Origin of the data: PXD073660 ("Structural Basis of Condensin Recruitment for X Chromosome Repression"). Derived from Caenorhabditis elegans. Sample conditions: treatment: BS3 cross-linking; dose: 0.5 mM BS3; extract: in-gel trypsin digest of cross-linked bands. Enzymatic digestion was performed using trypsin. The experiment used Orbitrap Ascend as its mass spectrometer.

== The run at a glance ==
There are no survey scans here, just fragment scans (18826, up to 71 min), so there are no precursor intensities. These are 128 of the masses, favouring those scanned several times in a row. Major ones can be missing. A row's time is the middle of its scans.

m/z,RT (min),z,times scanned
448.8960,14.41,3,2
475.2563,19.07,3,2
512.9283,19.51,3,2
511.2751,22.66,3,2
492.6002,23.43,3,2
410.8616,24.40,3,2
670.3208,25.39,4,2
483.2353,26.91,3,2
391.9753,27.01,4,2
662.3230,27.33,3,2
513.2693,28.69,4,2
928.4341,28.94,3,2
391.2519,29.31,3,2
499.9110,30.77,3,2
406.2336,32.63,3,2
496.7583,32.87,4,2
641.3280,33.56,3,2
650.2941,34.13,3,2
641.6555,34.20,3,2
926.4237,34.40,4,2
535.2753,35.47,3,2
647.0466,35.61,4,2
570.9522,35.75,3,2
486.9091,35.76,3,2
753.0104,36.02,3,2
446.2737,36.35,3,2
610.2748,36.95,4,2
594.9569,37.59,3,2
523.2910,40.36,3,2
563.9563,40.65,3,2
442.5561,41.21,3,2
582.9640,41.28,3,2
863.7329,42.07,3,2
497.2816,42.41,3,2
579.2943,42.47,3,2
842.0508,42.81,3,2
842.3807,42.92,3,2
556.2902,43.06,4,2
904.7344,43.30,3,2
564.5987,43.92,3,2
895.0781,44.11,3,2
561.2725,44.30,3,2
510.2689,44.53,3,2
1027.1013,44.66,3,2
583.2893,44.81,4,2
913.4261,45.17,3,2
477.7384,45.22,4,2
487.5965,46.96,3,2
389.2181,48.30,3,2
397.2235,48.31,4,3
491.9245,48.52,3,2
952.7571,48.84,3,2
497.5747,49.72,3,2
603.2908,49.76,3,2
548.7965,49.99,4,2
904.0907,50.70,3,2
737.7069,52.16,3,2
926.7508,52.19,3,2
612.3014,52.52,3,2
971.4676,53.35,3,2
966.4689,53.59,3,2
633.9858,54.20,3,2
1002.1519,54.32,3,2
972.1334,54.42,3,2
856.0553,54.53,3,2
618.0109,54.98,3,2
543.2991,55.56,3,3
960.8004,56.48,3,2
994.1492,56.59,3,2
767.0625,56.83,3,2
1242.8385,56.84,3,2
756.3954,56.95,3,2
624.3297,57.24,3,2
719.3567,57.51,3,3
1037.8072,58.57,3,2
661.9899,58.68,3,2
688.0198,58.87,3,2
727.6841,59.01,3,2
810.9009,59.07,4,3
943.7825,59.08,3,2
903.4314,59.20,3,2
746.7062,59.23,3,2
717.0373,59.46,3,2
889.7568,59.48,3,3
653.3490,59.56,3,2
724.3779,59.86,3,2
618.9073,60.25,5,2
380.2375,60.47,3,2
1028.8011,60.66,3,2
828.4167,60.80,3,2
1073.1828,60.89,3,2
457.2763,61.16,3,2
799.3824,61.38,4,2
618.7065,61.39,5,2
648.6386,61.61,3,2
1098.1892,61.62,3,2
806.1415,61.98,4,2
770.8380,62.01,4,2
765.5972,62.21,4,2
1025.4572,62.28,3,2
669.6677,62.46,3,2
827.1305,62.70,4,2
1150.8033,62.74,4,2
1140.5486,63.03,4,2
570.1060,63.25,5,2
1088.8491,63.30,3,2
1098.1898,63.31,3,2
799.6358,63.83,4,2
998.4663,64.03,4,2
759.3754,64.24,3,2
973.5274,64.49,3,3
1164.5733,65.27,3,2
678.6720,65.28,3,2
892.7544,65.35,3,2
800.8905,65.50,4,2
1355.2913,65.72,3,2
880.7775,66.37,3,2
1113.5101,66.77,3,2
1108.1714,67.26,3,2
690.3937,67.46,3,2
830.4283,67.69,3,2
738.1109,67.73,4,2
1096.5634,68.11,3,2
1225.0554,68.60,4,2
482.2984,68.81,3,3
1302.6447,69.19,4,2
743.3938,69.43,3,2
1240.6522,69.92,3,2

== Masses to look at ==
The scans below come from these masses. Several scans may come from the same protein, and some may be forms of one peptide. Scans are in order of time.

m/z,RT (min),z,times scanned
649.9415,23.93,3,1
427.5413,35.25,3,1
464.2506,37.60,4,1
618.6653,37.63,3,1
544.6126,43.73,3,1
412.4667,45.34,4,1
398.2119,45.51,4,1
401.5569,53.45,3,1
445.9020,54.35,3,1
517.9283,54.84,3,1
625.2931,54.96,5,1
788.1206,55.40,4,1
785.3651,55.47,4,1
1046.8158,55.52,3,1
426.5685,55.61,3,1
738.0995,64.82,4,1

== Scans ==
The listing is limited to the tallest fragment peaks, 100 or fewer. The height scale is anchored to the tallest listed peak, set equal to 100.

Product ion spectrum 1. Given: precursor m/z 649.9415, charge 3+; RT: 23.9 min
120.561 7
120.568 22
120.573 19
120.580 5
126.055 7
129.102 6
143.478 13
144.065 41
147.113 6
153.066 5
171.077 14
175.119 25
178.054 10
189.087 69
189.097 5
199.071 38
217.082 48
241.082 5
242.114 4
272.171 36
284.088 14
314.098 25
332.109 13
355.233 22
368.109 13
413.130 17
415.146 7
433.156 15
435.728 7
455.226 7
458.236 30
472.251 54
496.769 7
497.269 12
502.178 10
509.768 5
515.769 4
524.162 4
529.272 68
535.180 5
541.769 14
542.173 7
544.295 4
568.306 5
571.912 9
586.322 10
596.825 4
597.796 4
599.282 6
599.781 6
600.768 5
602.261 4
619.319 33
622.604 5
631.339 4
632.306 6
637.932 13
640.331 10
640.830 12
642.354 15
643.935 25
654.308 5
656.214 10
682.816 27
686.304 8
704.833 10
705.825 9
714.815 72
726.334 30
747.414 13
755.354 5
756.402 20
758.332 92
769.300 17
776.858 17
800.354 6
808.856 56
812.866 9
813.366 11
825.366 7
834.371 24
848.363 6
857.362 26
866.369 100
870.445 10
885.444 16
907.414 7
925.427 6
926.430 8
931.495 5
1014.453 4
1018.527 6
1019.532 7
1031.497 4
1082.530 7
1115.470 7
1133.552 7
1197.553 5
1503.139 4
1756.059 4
ID: no confident match

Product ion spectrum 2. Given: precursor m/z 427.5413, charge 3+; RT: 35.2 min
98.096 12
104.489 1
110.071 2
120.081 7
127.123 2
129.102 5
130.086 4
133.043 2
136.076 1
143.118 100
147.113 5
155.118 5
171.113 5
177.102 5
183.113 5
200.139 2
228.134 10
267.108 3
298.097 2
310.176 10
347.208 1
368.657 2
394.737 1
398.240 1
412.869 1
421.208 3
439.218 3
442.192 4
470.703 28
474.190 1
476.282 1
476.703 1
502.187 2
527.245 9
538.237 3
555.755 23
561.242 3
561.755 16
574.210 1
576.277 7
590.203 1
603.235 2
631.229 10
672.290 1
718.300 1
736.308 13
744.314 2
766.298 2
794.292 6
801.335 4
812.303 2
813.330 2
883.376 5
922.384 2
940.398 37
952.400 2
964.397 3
ID: (+57.02)-IGIGFC(+57.02)HEYK [very likely, 85%] or anything else [long shot, 15%]
Protein: Chromosome condensation protein dpy-27 (dpy-27, P48996)
Peak annotations: immonium H at 110.071, immonium F at 120.081, y1-H2O at 129.102, y1-NH3 at 130.086, immonium C(cam) at 133.043, immonium Y at 136.076, a1 at 143.118, y1 at 147.113, b1 at 171.113, a2 at 200.139, b2 at 228.134, int. HE at 267.108, int. C(+57.02)H at 298.097, y2 at 310.176, y5++ at 368.657, b4 at 398.240, y3-H2O at 421.208, y3 at 439.218, y6++ at 442.192, y7++ at 470.703, int. GFC(+57.02)H at 502.187, y8++ at 527.245, y9++ at 555.755, int. FC(+57.02)HE at 574.210, y4 at 576.277, int. C(+57.02)HEY at 590.203, y5-H2O at 718.300, y5 at 736.308, y6 at 883.376, y7-H2O at 922.384, y7 at 940.398

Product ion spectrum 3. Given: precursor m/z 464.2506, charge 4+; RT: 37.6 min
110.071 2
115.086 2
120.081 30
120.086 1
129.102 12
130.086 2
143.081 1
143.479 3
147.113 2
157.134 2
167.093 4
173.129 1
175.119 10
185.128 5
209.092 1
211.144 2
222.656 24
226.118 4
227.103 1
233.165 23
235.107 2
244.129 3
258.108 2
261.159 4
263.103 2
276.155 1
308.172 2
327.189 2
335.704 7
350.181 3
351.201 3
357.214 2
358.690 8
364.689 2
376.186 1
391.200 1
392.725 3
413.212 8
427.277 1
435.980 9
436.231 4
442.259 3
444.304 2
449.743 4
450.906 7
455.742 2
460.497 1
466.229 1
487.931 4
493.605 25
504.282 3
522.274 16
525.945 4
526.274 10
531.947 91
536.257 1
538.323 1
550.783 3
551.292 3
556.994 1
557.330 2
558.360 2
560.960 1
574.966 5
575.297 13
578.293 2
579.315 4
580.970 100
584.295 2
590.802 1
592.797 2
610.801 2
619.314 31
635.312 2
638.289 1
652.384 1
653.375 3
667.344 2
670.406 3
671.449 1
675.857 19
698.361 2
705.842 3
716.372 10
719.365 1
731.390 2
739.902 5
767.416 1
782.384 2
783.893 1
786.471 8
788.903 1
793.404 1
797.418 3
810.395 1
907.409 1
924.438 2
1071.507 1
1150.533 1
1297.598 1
ID: LFDKIH(+57.02)C(+57.02)VNPEIRR [very likely, 90%]
Protein: Chromosome condensation protein dpy-27 (dpy-27, P48996)
Peak annotations: immonium H at 110.071, immonium F at 120.081, y1 at 175.119, int. PE-H2O at 209.092, y3++ at 222.656, int. PE at 227.103, a2 at 233.165, int. FD-CO at 235.107, b4-NH3++ at 244.129, b2 at 261.159, int. FD at 263.103, int. IH(+57.02) at 308.172, y5-NH3++ at 327.189, y5++ at 335.704, int. DKI at 357.214, b3 at 376.186, int. FDK at 391.200, y6++ at 392.725, y9+++ at 413.212, y3-NH3 at 427.277, y13++++ at 435.980, y13++++ isotope at 436.231, y7++ at 442.259, y3 at 444.304, y10+++ at 450.906, y11+++ at 493.605, b4 at 504.282, y8++ at 522.274, y12+++ at 531.947, int. DKIH(+57.02) at 551.292, y13+++ at 580.970, b9++ at 592.797, y9-NH3++ at 610.801, y9++ at 619.314, y5-H2O at 652.384, y5-NH3 at 653.375, y10-NH3++ at 667.344, y5 at 670.406, y10++ at 675.857, b11++ at 705.842, y11-NH3++ at 731.390, y11++ at 739.902, y6-NH3 at 767.416, y12-NH3++ at 788.903, y12++ at 797.418

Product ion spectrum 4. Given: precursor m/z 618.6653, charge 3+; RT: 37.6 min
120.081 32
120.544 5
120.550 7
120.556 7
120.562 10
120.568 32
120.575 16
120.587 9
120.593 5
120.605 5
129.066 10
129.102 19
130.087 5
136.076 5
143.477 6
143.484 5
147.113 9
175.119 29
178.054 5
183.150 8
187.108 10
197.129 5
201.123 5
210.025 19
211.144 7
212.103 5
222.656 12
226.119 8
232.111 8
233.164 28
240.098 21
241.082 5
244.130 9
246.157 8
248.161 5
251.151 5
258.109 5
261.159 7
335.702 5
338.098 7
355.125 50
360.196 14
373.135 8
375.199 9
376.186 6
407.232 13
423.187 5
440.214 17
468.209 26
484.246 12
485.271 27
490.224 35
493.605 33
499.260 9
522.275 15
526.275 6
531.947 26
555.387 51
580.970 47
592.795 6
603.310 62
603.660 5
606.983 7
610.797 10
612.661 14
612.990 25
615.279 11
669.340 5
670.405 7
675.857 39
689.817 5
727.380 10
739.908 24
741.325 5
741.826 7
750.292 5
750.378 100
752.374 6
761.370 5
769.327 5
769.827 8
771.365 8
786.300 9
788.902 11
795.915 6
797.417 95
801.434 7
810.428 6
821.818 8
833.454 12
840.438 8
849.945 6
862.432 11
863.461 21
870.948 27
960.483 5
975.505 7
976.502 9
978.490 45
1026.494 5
Same neutral mass as scan 3, at another charge and at about the same time. Shared peaks include scan 3's y5++, y8++, y10++, y11++, y11+++, y12++, y12+++ and y13+++.
ID: LFDKIH(+57.02)C(+57.02)VNPEIRR [likely, 70%] or anything else [long shot, 30%]
Protein: Chromosome condensation protein dpy-27 (dpy-27, P48996), if the peptide is right
Peak annotations: immonium F at 120.081, y1 at 175.119, y3++ at 222.656, a2 at 233.164, b4-NH3++ at 244.130, b2 at 261.159, y5++ at 335.702, b3 at 376.186, int. VNPE at 440.214, y11+++ at 493.605, y8++ at 522.275, y12+++ at 531.947, y13+++ at 580.970, b9++ at 592.795, y9-NH3++ at 610.797, parent-H2O+++ at 612.661, parent-NH3+++ at 612.990, y5 at 670.405, y10++ at 675.857, y11++ at 739.908, y12-NH3++ at 788.902, y12++ at 797.417, b13++ at 840.438, y13-NH3++ at 862.432, y13++ at 870.948

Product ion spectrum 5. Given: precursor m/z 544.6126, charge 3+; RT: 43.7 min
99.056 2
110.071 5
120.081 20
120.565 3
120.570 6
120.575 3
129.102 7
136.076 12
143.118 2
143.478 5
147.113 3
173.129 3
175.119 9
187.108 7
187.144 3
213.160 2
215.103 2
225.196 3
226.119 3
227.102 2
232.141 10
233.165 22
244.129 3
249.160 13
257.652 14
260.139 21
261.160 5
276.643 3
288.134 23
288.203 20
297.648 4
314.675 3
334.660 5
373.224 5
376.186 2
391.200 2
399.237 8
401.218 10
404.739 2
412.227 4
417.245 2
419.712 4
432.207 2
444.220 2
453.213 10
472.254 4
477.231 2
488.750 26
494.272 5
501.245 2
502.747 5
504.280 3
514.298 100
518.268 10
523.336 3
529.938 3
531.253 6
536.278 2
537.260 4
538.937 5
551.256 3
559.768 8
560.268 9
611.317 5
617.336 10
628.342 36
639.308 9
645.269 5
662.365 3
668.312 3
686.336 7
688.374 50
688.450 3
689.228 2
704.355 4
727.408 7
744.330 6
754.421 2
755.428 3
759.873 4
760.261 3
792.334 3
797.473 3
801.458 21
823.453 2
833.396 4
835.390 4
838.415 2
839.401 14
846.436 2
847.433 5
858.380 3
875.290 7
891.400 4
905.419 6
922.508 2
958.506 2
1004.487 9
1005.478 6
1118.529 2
Against scan 3, this peptide measures about 222.16 Da lighter. Shared peaks include scan 3's b2, b3, b4 and y1. Moved by the same mass, divided by the ion's charge: scan 3's y12++ to 686.336 (y11++ here).
ID: LFDKIHC(+47.98)VNPEIR [very likely, 90%]
Protein: Chromosome condensation protein dpy-27 (dpy-27, P48996)
Peak annotations: immonium H at 110.071, immonium F at 120.081, y1 at 175.119, int. PE at 227.102, a2 at 233.165, b4-NH3++ at 244.129, y4++ at 257.652, b2 at 261.160, y2 at 288.203, y5++ at 314.675, b3 at 376.186, int. FDK at 391.200, y3-H2O at 399.237, y3 at 417.245, b7++ at 453.213, int. DKIH at 494.272, b8++ at 502.747, b4 at 504.280, y4 at 514.298, parent-NH3+++ at 538.937, b9-NH3++ at 551.256, b9++ at 559.768, b9++ isotope at 560.268, y5-NH3 at 611.317, y5 at 628.342, y11++ at 686.336, y6 at 727.408, b6 at 754.421, y12++ at 759.873, b7 at 905.419, b8 at 1004.487, b9 at 1118.529

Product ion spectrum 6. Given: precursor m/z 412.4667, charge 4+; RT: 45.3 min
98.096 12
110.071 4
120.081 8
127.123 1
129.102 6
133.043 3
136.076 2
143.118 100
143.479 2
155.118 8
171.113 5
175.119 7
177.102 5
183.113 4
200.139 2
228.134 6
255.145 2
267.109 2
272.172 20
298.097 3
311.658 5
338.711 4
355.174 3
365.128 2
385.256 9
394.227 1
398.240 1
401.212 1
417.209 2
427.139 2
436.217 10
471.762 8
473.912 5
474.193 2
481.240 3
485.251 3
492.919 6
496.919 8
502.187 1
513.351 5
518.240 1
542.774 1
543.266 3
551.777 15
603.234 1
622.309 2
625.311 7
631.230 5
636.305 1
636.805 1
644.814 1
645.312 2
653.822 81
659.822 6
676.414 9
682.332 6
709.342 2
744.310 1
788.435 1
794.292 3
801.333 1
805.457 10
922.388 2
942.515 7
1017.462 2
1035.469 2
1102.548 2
Compared with scan 2, the neutral mass is about 366.24 Da heavier. Recurring here: that scan's b1, b2 and b4. Moved by the same mass: that scan's y1 to 513.351 (y4 here), y2 to 676.414 (y5 here), y3 to 805.457 (y6 here), y4 to 942.515 (y7 here), y5 to 1102.548 (y8 here).
ID: (+57.02)-IGIGFC(+57.02)HEYKLPR [very likely, 85%] or anything else [long shot, 15%]
Protein: Chromosome condensation protein dpy-27 (dpy-27, P48996)
Peak annotations: immonium H at 110.071, immonium F at 120.081, immonium C(cam) at 133.043, immonium Y at 136.076, a1 at 143.118, b1 at 171.113, y1 at 175.119, a2 at 200.139, b2 at 228.134, y2-NH3 at 255.145, int. HE at 267.109, y2 at 272.172, int. C(+57.02)H at 298.097, y5++ at 338.711, int. GFC(+57.02) at 365.128, y3 at 385.256, y6-H2O++ at 394.227, b4 at 398.240, y9+++ at 417.209, int. C(+57.02)HE at 427.139, y10+++ at 436.217, y7++ at 471.762, y11+++ at 473.912, y12+++ at 492.919, int. GFC(+57.02)H at 502.187, y4 at 513.351, y8-H2O++ at 542.774, y8-NH3++ at 543.266, y8++ at 551.777, y9++ at 625.311, y10-H2O++ at 644.814, y10-NH3++ at 645.312, y10++ at 653.822, y5 at 676.414, y6-NH3 at 788.435, y6 at 805.457, y7 at 942.515, y8 at 1102.548

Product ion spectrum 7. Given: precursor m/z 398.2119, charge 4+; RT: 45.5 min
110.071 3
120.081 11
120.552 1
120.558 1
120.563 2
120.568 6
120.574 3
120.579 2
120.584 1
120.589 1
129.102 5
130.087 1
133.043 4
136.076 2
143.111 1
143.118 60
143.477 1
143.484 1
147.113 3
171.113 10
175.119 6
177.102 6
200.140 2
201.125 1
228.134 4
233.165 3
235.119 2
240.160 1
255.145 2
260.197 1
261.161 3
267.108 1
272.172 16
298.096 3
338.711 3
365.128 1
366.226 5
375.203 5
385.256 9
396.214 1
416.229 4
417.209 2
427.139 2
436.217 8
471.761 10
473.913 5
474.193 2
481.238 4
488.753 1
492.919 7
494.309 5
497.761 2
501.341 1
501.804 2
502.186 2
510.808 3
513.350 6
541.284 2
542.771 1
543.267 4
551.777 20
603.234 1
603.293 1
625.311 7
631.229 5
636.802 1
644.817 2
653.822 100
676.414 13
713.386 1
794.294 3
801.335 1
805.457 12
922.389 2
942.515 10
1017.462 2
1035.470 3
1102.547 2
Compared with scan 6, the neutral mass is about 57.02 Da lighter. Recurring here: that scan's y8, y8++, y9++, y9+++, y10++, y10+++, y11+++ and y12+++. Moved by the same mass: scan 6's b2 to 171.113.
ID: IGIGFC(+57.02)HEYKLPR [near certain, 99%]
Protein: Chromosome condensation protein dpy-27 (dpy-27, P48996)
Peak annotations: immonium H at 110.071, immonium F at 120.081, immonium C(cam) at 133.043, immonium Y at 136.076, a2 at 143.118, b2 at 171.113, y1 at 175.119, int. GIG at 228.134, y2-NH3 at 255.145, int. HE at 267.108, y2 at 272.172, int. C(+57.02)H at 298.096, y5++ at 338.711, int. GFC(+57.02) at 365.128, int. GIGF at 375.203, y3 at 385.256, y9+++ at 417.209, int. C(+57.02)HE at 427.139, y10+++ at 436.217, y7++ at 471.761, y11+++ at 473.913, y12+++ at 492.919, int. GFC(+57.02)H at 502.186, y4 at 513.350, y8-H2O++ at 542.771, y8-NH3++ at 543.267, y8++ at 551.777, b10++ at 603.293, y9++ at 625.311, y10-H2O++ at 644.817, y10++ at 653.822, y5 at 676.414, y6 at 805.457, y7 at 942.515, y8 at 1102.547

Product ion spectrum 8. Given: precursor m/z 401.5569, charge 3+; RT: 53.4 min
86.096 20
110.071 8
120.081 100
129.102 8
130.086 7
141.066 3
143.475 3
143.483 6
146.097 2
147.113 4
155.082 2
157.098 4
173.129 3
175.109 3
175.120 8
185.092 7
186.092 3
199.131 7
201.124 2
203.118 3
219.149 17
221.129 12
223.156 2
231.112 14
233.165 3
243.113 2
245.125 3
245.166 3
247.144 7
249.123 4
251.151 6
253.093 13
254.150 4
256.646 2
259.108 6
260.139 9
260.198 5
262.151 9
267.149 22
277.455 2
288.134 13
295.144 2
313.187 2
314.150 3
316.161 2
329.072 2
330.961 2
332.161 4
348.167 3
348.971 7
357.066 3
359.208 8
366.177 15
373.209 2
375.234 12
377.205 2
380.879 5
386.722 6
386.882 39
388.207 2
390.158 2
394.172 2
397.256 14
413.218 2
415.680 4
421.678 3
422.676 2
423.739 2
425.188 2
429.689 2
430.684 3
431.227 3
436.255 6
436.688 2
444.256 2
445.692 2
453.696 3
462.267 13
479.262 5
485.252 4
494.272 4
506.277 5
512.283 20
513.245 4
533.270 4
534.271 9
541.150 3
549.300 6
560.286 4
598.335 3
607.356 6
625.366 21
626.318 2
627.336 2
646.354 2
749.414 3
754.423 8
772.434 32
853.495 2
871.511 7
ID: TT(-18.01)FVFLDHLK [toss-up, 45%] or T(-18.01)TFVFLDHLK [toss-up, 45%]
Same sequence; the site is what is uncertain.
Protein: Chromosome condensation protein dpy-27 (dpy-27, P48996)
Peak annotations, taking the likeliest candidate: immonium L/I at 86.096, immonium H at 110.071, immonium F at 120.081, y1-H2O at 129.102, y1-NH3 at 130.086, y1 at 147.113, a2 at 157.098, b2 at 185.092, y3++ at 199.131, int. T(-18.01)F-CO at 203.118, int. FV-CO at 219.149, int. HL-CO at 223.156, int. T(-18.01)F at 231.112, int. FV at 247.144, int. HL at 251.151, int. DH at 253.093, y4++ at 256.646, y2 at 260.198, y5++ at 313.187, b3-H2O at 314.150, b3 at 332.161, int. LDH at 366.177, y6++ at 386.722, y3 at 397.256, b4-H2O at 413.218, b4 at 431.227, y7++ at 436.255, int. LDHL at 479.262, y4-H2O at 494.272, y4 at 512.283, int. FLDH at 513.245, b5-H2O at 560.286, y5-H2O at 607.356, y5 at 625.366, y6-H2O at 754.423, y6 at 772.434, y7-H2O at 853.495, y7 at 871.511

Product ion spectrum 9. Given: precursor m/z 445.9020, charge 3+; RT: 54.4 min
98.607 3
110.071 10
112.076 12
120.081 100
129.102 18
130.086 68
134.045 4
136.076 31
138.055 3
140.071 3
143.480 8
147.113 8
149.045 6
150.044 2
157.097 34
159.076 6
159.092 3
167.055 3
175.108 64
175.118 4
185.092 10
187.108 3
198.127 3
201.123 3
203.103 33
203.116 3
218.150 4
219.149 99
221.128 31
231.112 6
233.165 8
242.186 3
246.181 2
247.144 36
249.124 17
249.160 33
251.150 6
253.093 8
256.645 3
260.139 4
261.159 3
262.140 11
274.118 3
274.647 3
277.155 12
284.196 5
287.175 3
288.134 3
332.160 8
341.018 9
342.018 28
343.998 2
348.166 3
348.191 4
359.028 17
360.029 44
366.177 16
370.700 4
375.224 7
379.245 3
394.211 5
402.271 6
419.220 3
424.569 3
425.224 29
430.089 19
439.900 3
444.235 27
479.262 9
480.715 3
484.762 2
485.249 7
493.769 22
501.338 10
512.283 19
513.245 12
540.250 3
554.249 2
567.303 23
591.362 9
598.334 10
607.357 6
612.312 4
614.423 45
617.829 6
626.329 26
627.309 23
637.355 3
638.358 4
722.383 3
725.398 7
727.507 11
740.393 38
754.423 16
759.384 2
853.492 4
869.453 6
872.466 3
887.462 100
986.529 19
ID: TTFVFLDHLKD [near certain, 99%]
Protein: Chromosome condensation protein dpy-27 (dpy-27, P48996)
Peak annotations: immonium H at 110.071, immonium F at 120.081, y1 at 134.045, a2 at 175.108, b2-H2O at 185.092, b2 at 203.103, y4++ at 256.645, y2 at 262.140, b3-H2O at 332.160, int. TFV at 348.191, int. LDH at 366.177, y6++ at 370.700, y3 at 375.224, int. HLK at 379.245, int. FVF at 394.211, parent-H2O+++ at 439.900, y7++ at 444.235, int. LDHL at 479.262, y8-H2O++ at 484.762, y8++ at 493.769, y4 at 512.283, int. FLDH at 513.245, y9++ at 567.303, y10++ at 617.829, y5 at 627.309, y6-H2O at 722.383, y6 at 740.393, y7-H2O at 869.453, y7 at 887.462, y8 at 986.529

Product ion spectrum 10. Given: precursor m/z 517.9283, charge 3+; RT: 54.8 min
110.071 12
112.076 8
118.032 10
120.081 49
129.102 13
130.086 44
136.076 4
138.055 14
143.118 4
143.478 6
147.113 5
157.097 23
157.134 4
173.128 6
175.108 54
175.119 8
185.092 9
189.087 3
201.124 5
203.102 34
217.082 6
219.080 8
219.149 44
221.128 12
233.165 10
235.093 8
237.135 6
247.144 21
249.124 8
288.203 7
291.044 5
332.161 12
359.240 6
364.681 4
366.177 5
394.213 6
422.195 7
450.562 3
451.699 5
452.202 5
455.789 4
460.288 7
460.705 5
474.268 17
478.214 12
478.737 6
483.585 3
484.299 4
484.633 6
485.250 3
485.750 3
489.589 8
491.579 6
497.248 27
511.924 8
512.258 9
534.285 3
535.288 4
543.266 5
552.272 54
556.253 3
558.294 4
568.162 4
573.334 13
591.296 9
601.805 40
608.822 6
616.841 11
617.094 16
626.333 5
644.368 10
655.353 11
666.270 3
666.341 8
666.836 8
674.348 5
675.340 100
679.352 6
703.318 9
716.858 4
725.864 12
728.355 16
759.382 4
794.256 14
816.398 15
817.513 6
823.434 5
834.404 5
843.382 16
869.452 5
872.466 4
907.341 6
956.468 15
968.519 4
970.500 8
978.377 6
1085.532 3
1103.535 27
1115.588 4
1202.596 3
Compared with scan 9, this peptide measures about 216.08 Da heavier. The peaks in common include scan 9's b2. Moved by the same mass, divided by the ion's charge: scan 9's y2 to 478.214 (y4 here), y3 to 591.296 (y5 here), y4 to 728.355 (y6 here), y4++ to 364.681 (y6++ here), y5 to 843.382 (y7 here).
ID: TTFVFLDHLKDTD [near certain, 99%]
Protein: Chromosome condensation protein dpy-27 (dpy-27, P48996)
Peak annotations: immonium H at 110.071, immonium F at 120.081, a2 at 175.108, b2-H2O at 185.092, b2 at 203.102, y2-H2O at 217.082, int. FV-CO at 219.149, int. TF-CO at 221.128, y2 at 235.093, int. FV at 247.144, int. TF at 249.124, b3-H2O at 332.161, y6++ at 364.681, int. LDH at 366.177, int. FVF at 394.213, y7++ at 422.195, y11+++ at 450.562, y4 at 478.214, y8++ at 478.737, parent-H2O+++ at 511.924, parent-H2O+++ isotope at 512.258, y9-H2O++ at 543.266, y9++ at 552.272, y5 at 591.296, y10++ at 601.805, y11-H2O++ at 666.341, y11++ at 675.340, y12-H2O++ at 716.858, y12++ at 725.864, y6 at 728.355, y7 at 843.382, y8 at 956.468, y9-H2O at 1085.532, y9 at 1103.535, y10 at 1202.596

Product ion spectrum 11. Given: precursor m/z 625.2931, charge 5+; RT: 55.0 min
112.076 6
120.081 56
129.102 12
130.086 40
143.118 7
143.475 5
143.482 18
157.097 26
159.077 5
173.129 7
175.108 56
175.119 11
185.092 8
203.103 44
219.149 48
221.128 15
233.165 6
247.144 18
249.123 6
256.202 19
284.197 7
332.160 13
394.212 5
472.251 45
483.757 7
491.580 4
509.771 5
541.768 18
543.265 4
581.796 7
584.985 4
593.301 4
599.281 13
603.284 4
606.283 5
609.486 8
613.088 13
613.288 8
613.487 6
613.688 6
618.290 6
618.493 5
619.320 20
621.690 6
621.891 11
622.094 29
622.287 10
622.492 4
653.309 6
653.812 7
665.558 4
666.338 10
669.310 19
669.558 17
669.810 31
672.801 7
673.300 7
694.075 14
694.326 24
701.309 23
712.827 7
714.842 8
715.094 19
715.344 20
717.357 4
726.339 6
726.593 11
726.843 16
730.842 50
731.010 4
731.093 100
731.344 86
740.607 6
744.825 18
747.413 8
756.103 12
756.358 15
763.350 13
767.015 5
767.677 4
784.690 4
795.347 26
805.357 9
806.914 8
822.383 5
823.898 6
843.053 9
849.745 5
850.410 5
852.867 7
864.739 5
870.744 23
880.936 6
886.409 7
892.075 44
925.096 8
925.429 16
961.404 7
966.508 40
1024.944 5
ID: TTFVFLDHLKDTDTSGM(+15.99)DSTM(+15.99)KFPAER [near certain, 99%]
Protein: Chromosome condensation protein dpy-27 (dpy-27, P48996)
Peak annotations: immonium F at 120.081, a2 at 175.108, y1 at 175.119, b2-H2O at 185.092, b2 at 203.103, b3-H2O at 332.160, int. FVF at 394.212, y4 at 472.251, y9-CH4SO++ at 509.771, y9++ at 541.768, y10++ at 599.281, y5 at 619.320, parent-H2O^5 at 621.690, parent-NH3^5 at 621.891, parent-NH3^5 isotope at 622.094, y12-CH4SO++ at 669.310, y12-CH4SO++ isotope at 669.810, y11++ at 672.801, y11++ isotope at 673.300, y12++ at 701.309, y13-CH4SO++ at 712.827, y13++ at 744.825, y6 at 747.413, y14-CH4SO++ at 763.350, y20+++ at 767.015, y14++ at 795.347, y21+++ at 805.357, y22+++ at 843.053, y15++ at 852.867, y23+++ at 892.075, y24+++ at 925.096, y24+++ isotope at 925.429, y18++ at 1024.944

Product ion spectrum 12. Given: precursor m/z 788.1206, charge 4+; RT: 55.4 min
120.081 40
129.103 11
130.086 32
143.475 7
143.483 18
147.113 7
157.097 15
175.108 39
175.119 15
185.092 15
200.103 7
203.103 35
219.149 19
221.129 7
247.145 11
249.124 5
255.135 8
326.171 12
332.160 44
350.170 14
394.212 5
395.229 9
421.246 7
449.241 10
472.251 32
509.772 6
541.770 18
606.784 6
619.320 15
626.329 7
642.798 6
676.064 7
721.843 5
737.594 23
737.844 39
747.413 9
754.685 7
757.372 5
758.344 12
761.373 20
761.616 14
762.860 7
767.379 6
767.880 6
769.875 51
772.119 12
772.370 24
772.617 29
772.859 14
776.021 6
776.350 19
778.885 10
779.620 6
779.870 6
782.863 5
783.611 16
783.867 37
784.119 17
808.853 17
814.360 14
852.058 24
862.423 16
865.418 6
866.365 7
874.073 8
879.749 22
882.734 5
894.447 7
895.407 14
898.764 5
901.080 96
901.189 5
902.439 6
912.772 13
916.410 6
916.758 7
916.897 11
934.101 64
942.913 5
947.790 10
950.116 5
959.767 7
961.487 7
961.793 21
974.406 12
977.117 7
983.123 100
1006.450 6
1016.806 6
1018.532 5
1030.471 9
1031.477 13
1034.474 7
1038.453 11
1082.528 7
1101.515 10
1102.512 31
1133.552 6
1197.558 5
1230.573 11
ID: no confident match

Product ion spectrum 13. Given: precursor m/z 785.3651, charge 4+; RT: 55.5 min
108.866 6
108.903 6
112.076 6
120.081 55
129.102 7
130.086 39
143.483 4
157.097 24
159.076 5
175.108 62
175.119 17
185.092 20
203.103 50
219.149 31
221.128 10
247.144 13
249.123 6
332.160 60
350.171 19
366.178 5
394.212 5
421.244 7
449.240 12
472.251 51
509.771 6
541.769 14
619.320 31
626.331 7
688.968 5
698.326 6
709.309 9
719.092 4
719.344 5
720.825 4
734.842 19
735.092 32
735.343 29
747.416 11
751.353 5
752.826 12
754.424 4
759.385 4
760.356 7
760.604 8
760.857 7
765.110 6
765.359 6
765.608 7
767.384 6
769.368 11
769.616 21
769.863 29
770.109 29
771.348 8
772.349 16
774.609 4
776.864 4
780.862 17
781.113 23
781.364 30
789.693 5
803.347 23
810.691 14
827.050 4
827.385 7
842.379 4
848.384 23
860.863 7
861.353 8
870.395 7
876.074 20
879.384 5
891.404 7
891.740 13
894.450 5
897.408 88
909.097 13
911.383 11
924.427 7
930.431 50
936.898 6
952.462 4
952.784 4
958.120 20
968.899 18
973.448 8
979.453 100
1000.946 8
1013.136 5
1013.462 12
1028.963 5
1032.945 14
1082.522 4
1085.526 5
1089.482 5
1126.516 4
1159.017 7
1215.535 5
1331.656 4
Against scan 11, this peptide measures about 16.00 Da heavier. The peaks in common include that scan's b2, y1, y4, y5, y6 and y9++. Moved by the same mass, divided by the ion's charge: that scan's y12++ to 709.309, y13++ to 752.826, y14++ to 803.347, y15++ to 860.863, y18++ to 1032.945.
ID: TTFVFLDHLKDTDTSGM(+31.99)DSTM(+15.99)KFPAER [very likely, 85%] or anything else [long shot, 15%]
Protein: Chromosome condensation protein dpy-27 (dpy-27, P48996)
Peak annotations: immonium F at 120.081, a2 at 175.108, y1 at 175.119, b2-H2O at 185.092, b2 at 203.103, int. FV-CO at 219.149, int. TF-CO at 221.128, int. FV at 247.144, int. TF at 249.123, b3-H2O at 332.160, b3 at 350.171, int. LDH at 366.178, int. FVF at 394.212, a4 at 421.244, b4 at 449.240, y4 at 472.251, y9-CH4SO++ at 509.771, y9++ at 541.769, y5 at 619.320, y18+++ at 688.968, y12++ at 709.309, y13-CH4SO++ at 720.825, y25++++ at 734.842, y25++++ isotope at 735.092, y25++++ 2nd isotope at 735.343, y6 at 747.416, y13++ at 752.826, b13++ at 767.384, parent-CH4SO++++ at 769.368, parent-CH4SO++++ isotope at 769.616, parent-CH4SO++++ 2nd isotope at 769.863, parent-CH4SO++++ 3rd isotope at 770.109, y14-CH4SO++ at 771.348, y20+++ at 772.349, parent-H2O++++ at 780.862, parent-NH3++++ at 781.113, parent-NH3++++ isotope at 781.364, y14++ at 803.347, y21+++ at 810.691, y22+++ at 848.384, y15++ at 860.863, y16-CH4SO++ at 879.384, y7 at 894.450, y23+++ at 897.408, y16++ at 911.383, y24+++ at 930.431, y17-CH4SO++ at 936.898, y17++ at 968.899, y25+++ at 979.453, y18-CH4SO++ at 1000.946, y26+++ at 1013.136, y26+++ isotope at 1013.462, b18++ at 1028.963, y18++ at 1032.945, y9 at 1082.522, y19++ at 1089.482, y21++ at 1215.535

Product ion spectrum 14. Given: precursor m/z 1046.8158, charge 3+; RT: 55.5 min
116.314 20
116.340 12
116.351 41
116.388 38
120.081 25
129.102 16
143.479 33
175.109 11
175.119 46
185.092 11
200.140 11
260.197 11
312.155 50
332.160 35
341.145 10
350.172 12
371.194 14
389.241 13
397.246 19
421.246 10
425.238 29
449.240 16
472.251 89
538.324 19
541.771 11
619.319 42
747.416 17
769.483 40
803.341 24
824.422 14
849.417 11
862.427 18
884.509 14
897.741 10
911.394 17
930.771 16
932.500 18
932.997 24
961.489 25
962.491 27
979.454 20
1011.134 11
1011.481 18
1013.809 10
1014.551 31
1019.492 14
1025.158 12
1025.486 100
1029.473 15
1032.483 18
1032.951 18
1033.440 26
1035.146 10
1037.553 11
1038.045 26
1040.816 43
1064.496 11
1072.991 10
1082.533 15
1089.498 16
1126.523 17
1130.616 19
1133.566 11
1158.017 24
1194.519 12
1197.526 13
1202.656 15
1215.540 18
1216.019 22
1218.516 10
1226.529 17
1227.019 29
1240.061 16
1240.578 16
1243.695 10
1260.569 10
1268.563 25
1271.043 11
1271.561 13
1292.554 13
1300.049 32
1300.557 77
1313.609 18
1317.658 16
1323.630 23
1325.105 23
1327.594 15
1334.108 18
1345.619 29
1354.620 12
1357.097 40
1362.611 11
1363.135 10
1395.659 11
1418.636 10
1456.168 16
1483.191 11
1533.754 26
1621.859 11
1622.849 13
The same neutral mass as scan 13, in a different charge state and at about the same time. Recurring here: scan 13's y9, y9++, y14++, y16++, y18++, y19++, y21++ and y25+++.
ID: TTFVFLDHLKDTDTSGM(+31.99)DSTM(+15.99)KFPAER [very likely, 85%] or anything else [long shot, 15%]
Protein: Chromosome condensation protein dpy-27 (dpy-27, P48996)
Peak annotations: immonium F at 120.081, a2 at 175.109, y1 at 175.119, b2-H2O at 185.092, b3-H2O at 332.160, b3 at 350.172, a4 at 421.246, b4 at 449.240, y4 at 472.251, y9++ at 541.771, y5 at 619.319, y6 at 747.416, y14++ at 803.341, b7 at 824.422, y16++ at 911.394, b8 at 961.489, b8 isotope at 962.491, y25+++ at 979.454, parent-CH4SO+++ at 1025.486, y18++ at 1032.951, parent-H2O+++ at 1040.816, y9 at 1082.533, y19++ at 1089.498, y10-CH4SO at 1133.566, y20++ at 1158.017, b10 at 1202.656, y21++ at 1215.540, b22++ at 1260.569, y23-CH4SO++ at 1313.609, b11 at 1317.658, b23-H2O++ at 1325.105, b23++ at 1334.108, y23++ at 1345.619, b13 at 1533.754

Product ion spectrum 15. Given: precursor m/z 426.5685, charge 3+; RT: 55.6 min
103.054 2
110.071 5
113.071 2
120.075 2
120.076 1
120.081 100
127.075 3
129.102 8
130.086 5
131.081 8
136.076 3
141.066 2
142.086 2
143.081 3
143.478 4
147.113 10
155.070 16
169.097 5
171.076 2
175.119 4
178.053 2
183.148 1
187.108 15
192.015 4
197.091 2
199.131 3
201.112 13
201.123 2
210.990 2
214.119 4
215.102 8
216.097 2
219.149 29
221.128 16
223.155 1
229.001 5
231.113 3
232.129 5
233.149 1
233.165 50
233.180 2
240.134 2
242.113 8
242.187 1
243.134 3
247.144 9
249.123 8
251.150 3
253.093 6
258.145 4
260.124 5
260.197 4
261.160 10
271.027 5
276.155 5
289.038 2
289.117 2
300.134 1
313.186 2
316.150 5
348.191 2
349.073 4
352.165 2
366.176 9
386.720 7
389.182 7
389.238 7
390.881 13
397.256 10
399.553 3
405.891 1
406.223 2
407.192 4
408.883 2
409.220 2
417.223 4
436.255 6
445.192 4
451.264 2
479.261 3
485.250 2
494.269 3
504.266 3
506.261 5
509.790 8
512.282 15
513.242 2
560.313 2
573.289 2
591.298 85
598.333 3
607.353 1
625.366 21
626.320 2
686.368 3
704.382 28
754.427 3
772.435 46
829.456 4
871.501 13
ID: (+57.02)-TTFVFLDHLK [very likely, 85%] or anything else [long shot, 15%]
Protein: Chromosome condensation protein dpy-27 (dpy-27, P48996)
Peak annotations: immonium H at 110.071, immonium F at 120.081, y1-H2O at 129.102, y1-NH3 at 130.086, a1 at 131.081, y1 at 147.113, y3++ at 199.131, a2 at 232.129, b2-H2O at 242.113, y2-H2O at 242.187, b2 at 260.124, y2 at 260.197, y5++ at 313.186, int. TFV at 348.191, int. LDH at 366.176, y6++ at 386.720, b3-H2O at 389.182, y3 at 397.256, b3 at 407.192, y7++ at 436.255, int. LDHL at 479.261, y4-H2O at 494.269, b4 at 506.261, y8++ at 509.790, y4 at 512.282, int. FLDH at 513.242, y9++ at 560.313, y5-H2O at 607.353, y5 at 625.366, y6-H2O at 754.427, y6 at 772.435, y7 at 871.501

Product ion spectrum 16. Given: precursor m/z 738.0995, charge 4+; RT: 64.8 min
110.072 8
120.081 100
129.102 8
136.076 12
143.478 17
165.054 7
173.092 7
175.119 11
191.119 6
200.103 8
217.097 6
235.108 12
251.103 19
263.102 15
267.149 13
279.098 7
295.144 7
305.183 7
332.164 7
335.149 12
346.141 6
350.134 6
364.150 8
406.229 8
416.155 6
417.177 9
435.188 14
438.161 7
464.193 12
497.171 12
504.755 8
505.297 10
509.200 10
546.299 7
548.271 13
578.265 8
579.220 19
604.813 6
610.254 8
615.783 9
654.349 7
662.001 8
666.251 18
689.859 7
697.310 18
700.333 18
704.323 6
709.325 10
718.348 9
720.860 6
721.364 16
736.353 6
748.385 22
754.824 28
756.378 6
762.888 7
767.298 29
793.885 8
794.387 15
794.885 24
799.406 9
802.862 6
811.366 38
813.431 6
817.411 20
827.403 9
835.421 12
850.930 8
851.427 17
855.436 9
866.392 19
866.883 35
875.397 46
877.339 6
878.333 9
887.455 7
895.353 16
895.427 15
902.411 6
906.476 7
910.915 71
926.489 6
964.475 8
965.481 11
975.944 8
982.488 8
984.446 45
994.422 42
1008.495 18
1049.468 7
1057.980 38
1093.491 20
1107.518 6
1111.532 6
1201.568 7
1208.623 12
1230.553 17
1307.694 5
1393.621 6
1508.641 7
ID: FDTAISTVFFAQLDYHVVQTSDEC(+57.02)R [near certain, 99%]
Protein: Chromosome condensation protein dpy-27 (dpy-27, P48996)
Peak annotations: immonium H at 110.072, immonium F at 120.081, immonium Y at 136.076, int. TA at 173.092, y1 at 175.119, int. AQ at 200.103, a2 at 235.108, int. DY-CO at 251.103, b2 at 263.102, int. FF-CO at 267.149, int. DY at 279.098, int. FF at 295.144, y2 at 335.149, b3-H2O at 346.141, b3 at 364.150, int. DYH at 416.155, b4-H2O at 417.177, b4 at 435.188, y3 at 464.193, b5 at 548.271, y4 at 579.220, y10++ at 615.783, y5 at 666.251, y11++ at 697.310, b7-H2O at 718.348, b7 at 736.353, y12++ at 754.824, y6 at 767.298, y13-NH3++ at 802.862, y13++ at 811.366, b8-H2O at 817.411, b8 at 835.421, y14-H2O++ at 866.392, y14-NH3++ at 866.883, y14++ at 875.397, y7-H2O at 877.339, y7-NH3 at 878.333, y7 at 895.353, y15-NH3++ at 902.411, y15++ at 910.915, b9-H2O at 964.475, y16-NH3++ at 975.944, b9 at 982.488, y16++ at 984.446, y8 at 994.422, y17-NH3++ at 1049.468, y17++ at 1057.980, y9 at 1093.491, y18++ at 1107.518, y20++ at 1201.568, y10 at 1230.553, y11 at 1393.621, y12 at 1508.641
Further peaks fit a co-eluting peptide: GVRDYAMIVSLLM(+15.99)NEVTSAK [z=3] - y3 at 305.183, y4 at 406.229, y5 at 505.297, y7 at 748.385, y11 at 1208.623, y12 at 1307.694

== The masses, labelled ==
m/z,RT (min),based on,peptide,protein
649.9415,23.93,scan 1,unknown,-
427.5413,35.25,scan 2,(+57.02)-IGIGFC(+57.02)HEYK,dpy-27
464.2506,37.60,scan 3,LFDKIH(+57.02)C(+57.02)VNPEIRR,dpy-27
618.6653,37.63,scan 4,LFDKIH(+57.02)C(+57.02)VNPEIRR (uncertain),"dpy-27, if the peptide is right"
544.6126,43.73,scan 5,LFDKIHC(+47.98)VNPEIR,dpy-27
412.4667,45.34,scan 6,(+57.02)-IGIGFC(+57.02)HEYKLPR,dpy-27
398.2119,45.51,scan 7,IGIGFC(+57.02)HEYKLPR,dpy-27
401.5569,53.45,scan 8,TT(-18.01)FVFLDHLK (site uncertain),dpy-27
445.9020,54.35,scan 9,TTFVFLDHLKD,dpy-27
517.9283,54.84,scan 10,TTFVFLDHLKDTD,dpy-27
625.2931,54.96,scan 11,TTFVFLDHLKDTDTSGM(+15.99)DSTM(+15.99)KFPAER,dpy-27
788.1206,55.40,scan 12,unknown,-
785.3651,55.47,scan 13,TTFVFLDHLKDTDTSGM(+31.99)DSTM(+15.99)KFPAER,dpy-27
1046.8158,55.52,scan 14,TTFVFLDHLKDTDTSGM(+31.99)DSTM(+15.99)KFPAER,dpy-27
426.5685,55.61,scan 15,(+57.02)-TTFVFLDHLK,dpy-27
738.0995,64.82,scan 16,FDTAISTVFFAQLDYHVVQTSDEC(+57.02)R,dpy-27

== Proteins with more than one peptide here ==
- Scans 2, 3, 5, 6, 7, 8, 9, 10, 11, 13, 14, 15 and 16: 9 peptides of Chromosome condensation protein dpy-27 (dpy-27, P48996). These scans cover residues 637-715 of its 1469 residues. Scan 4 may belong here too.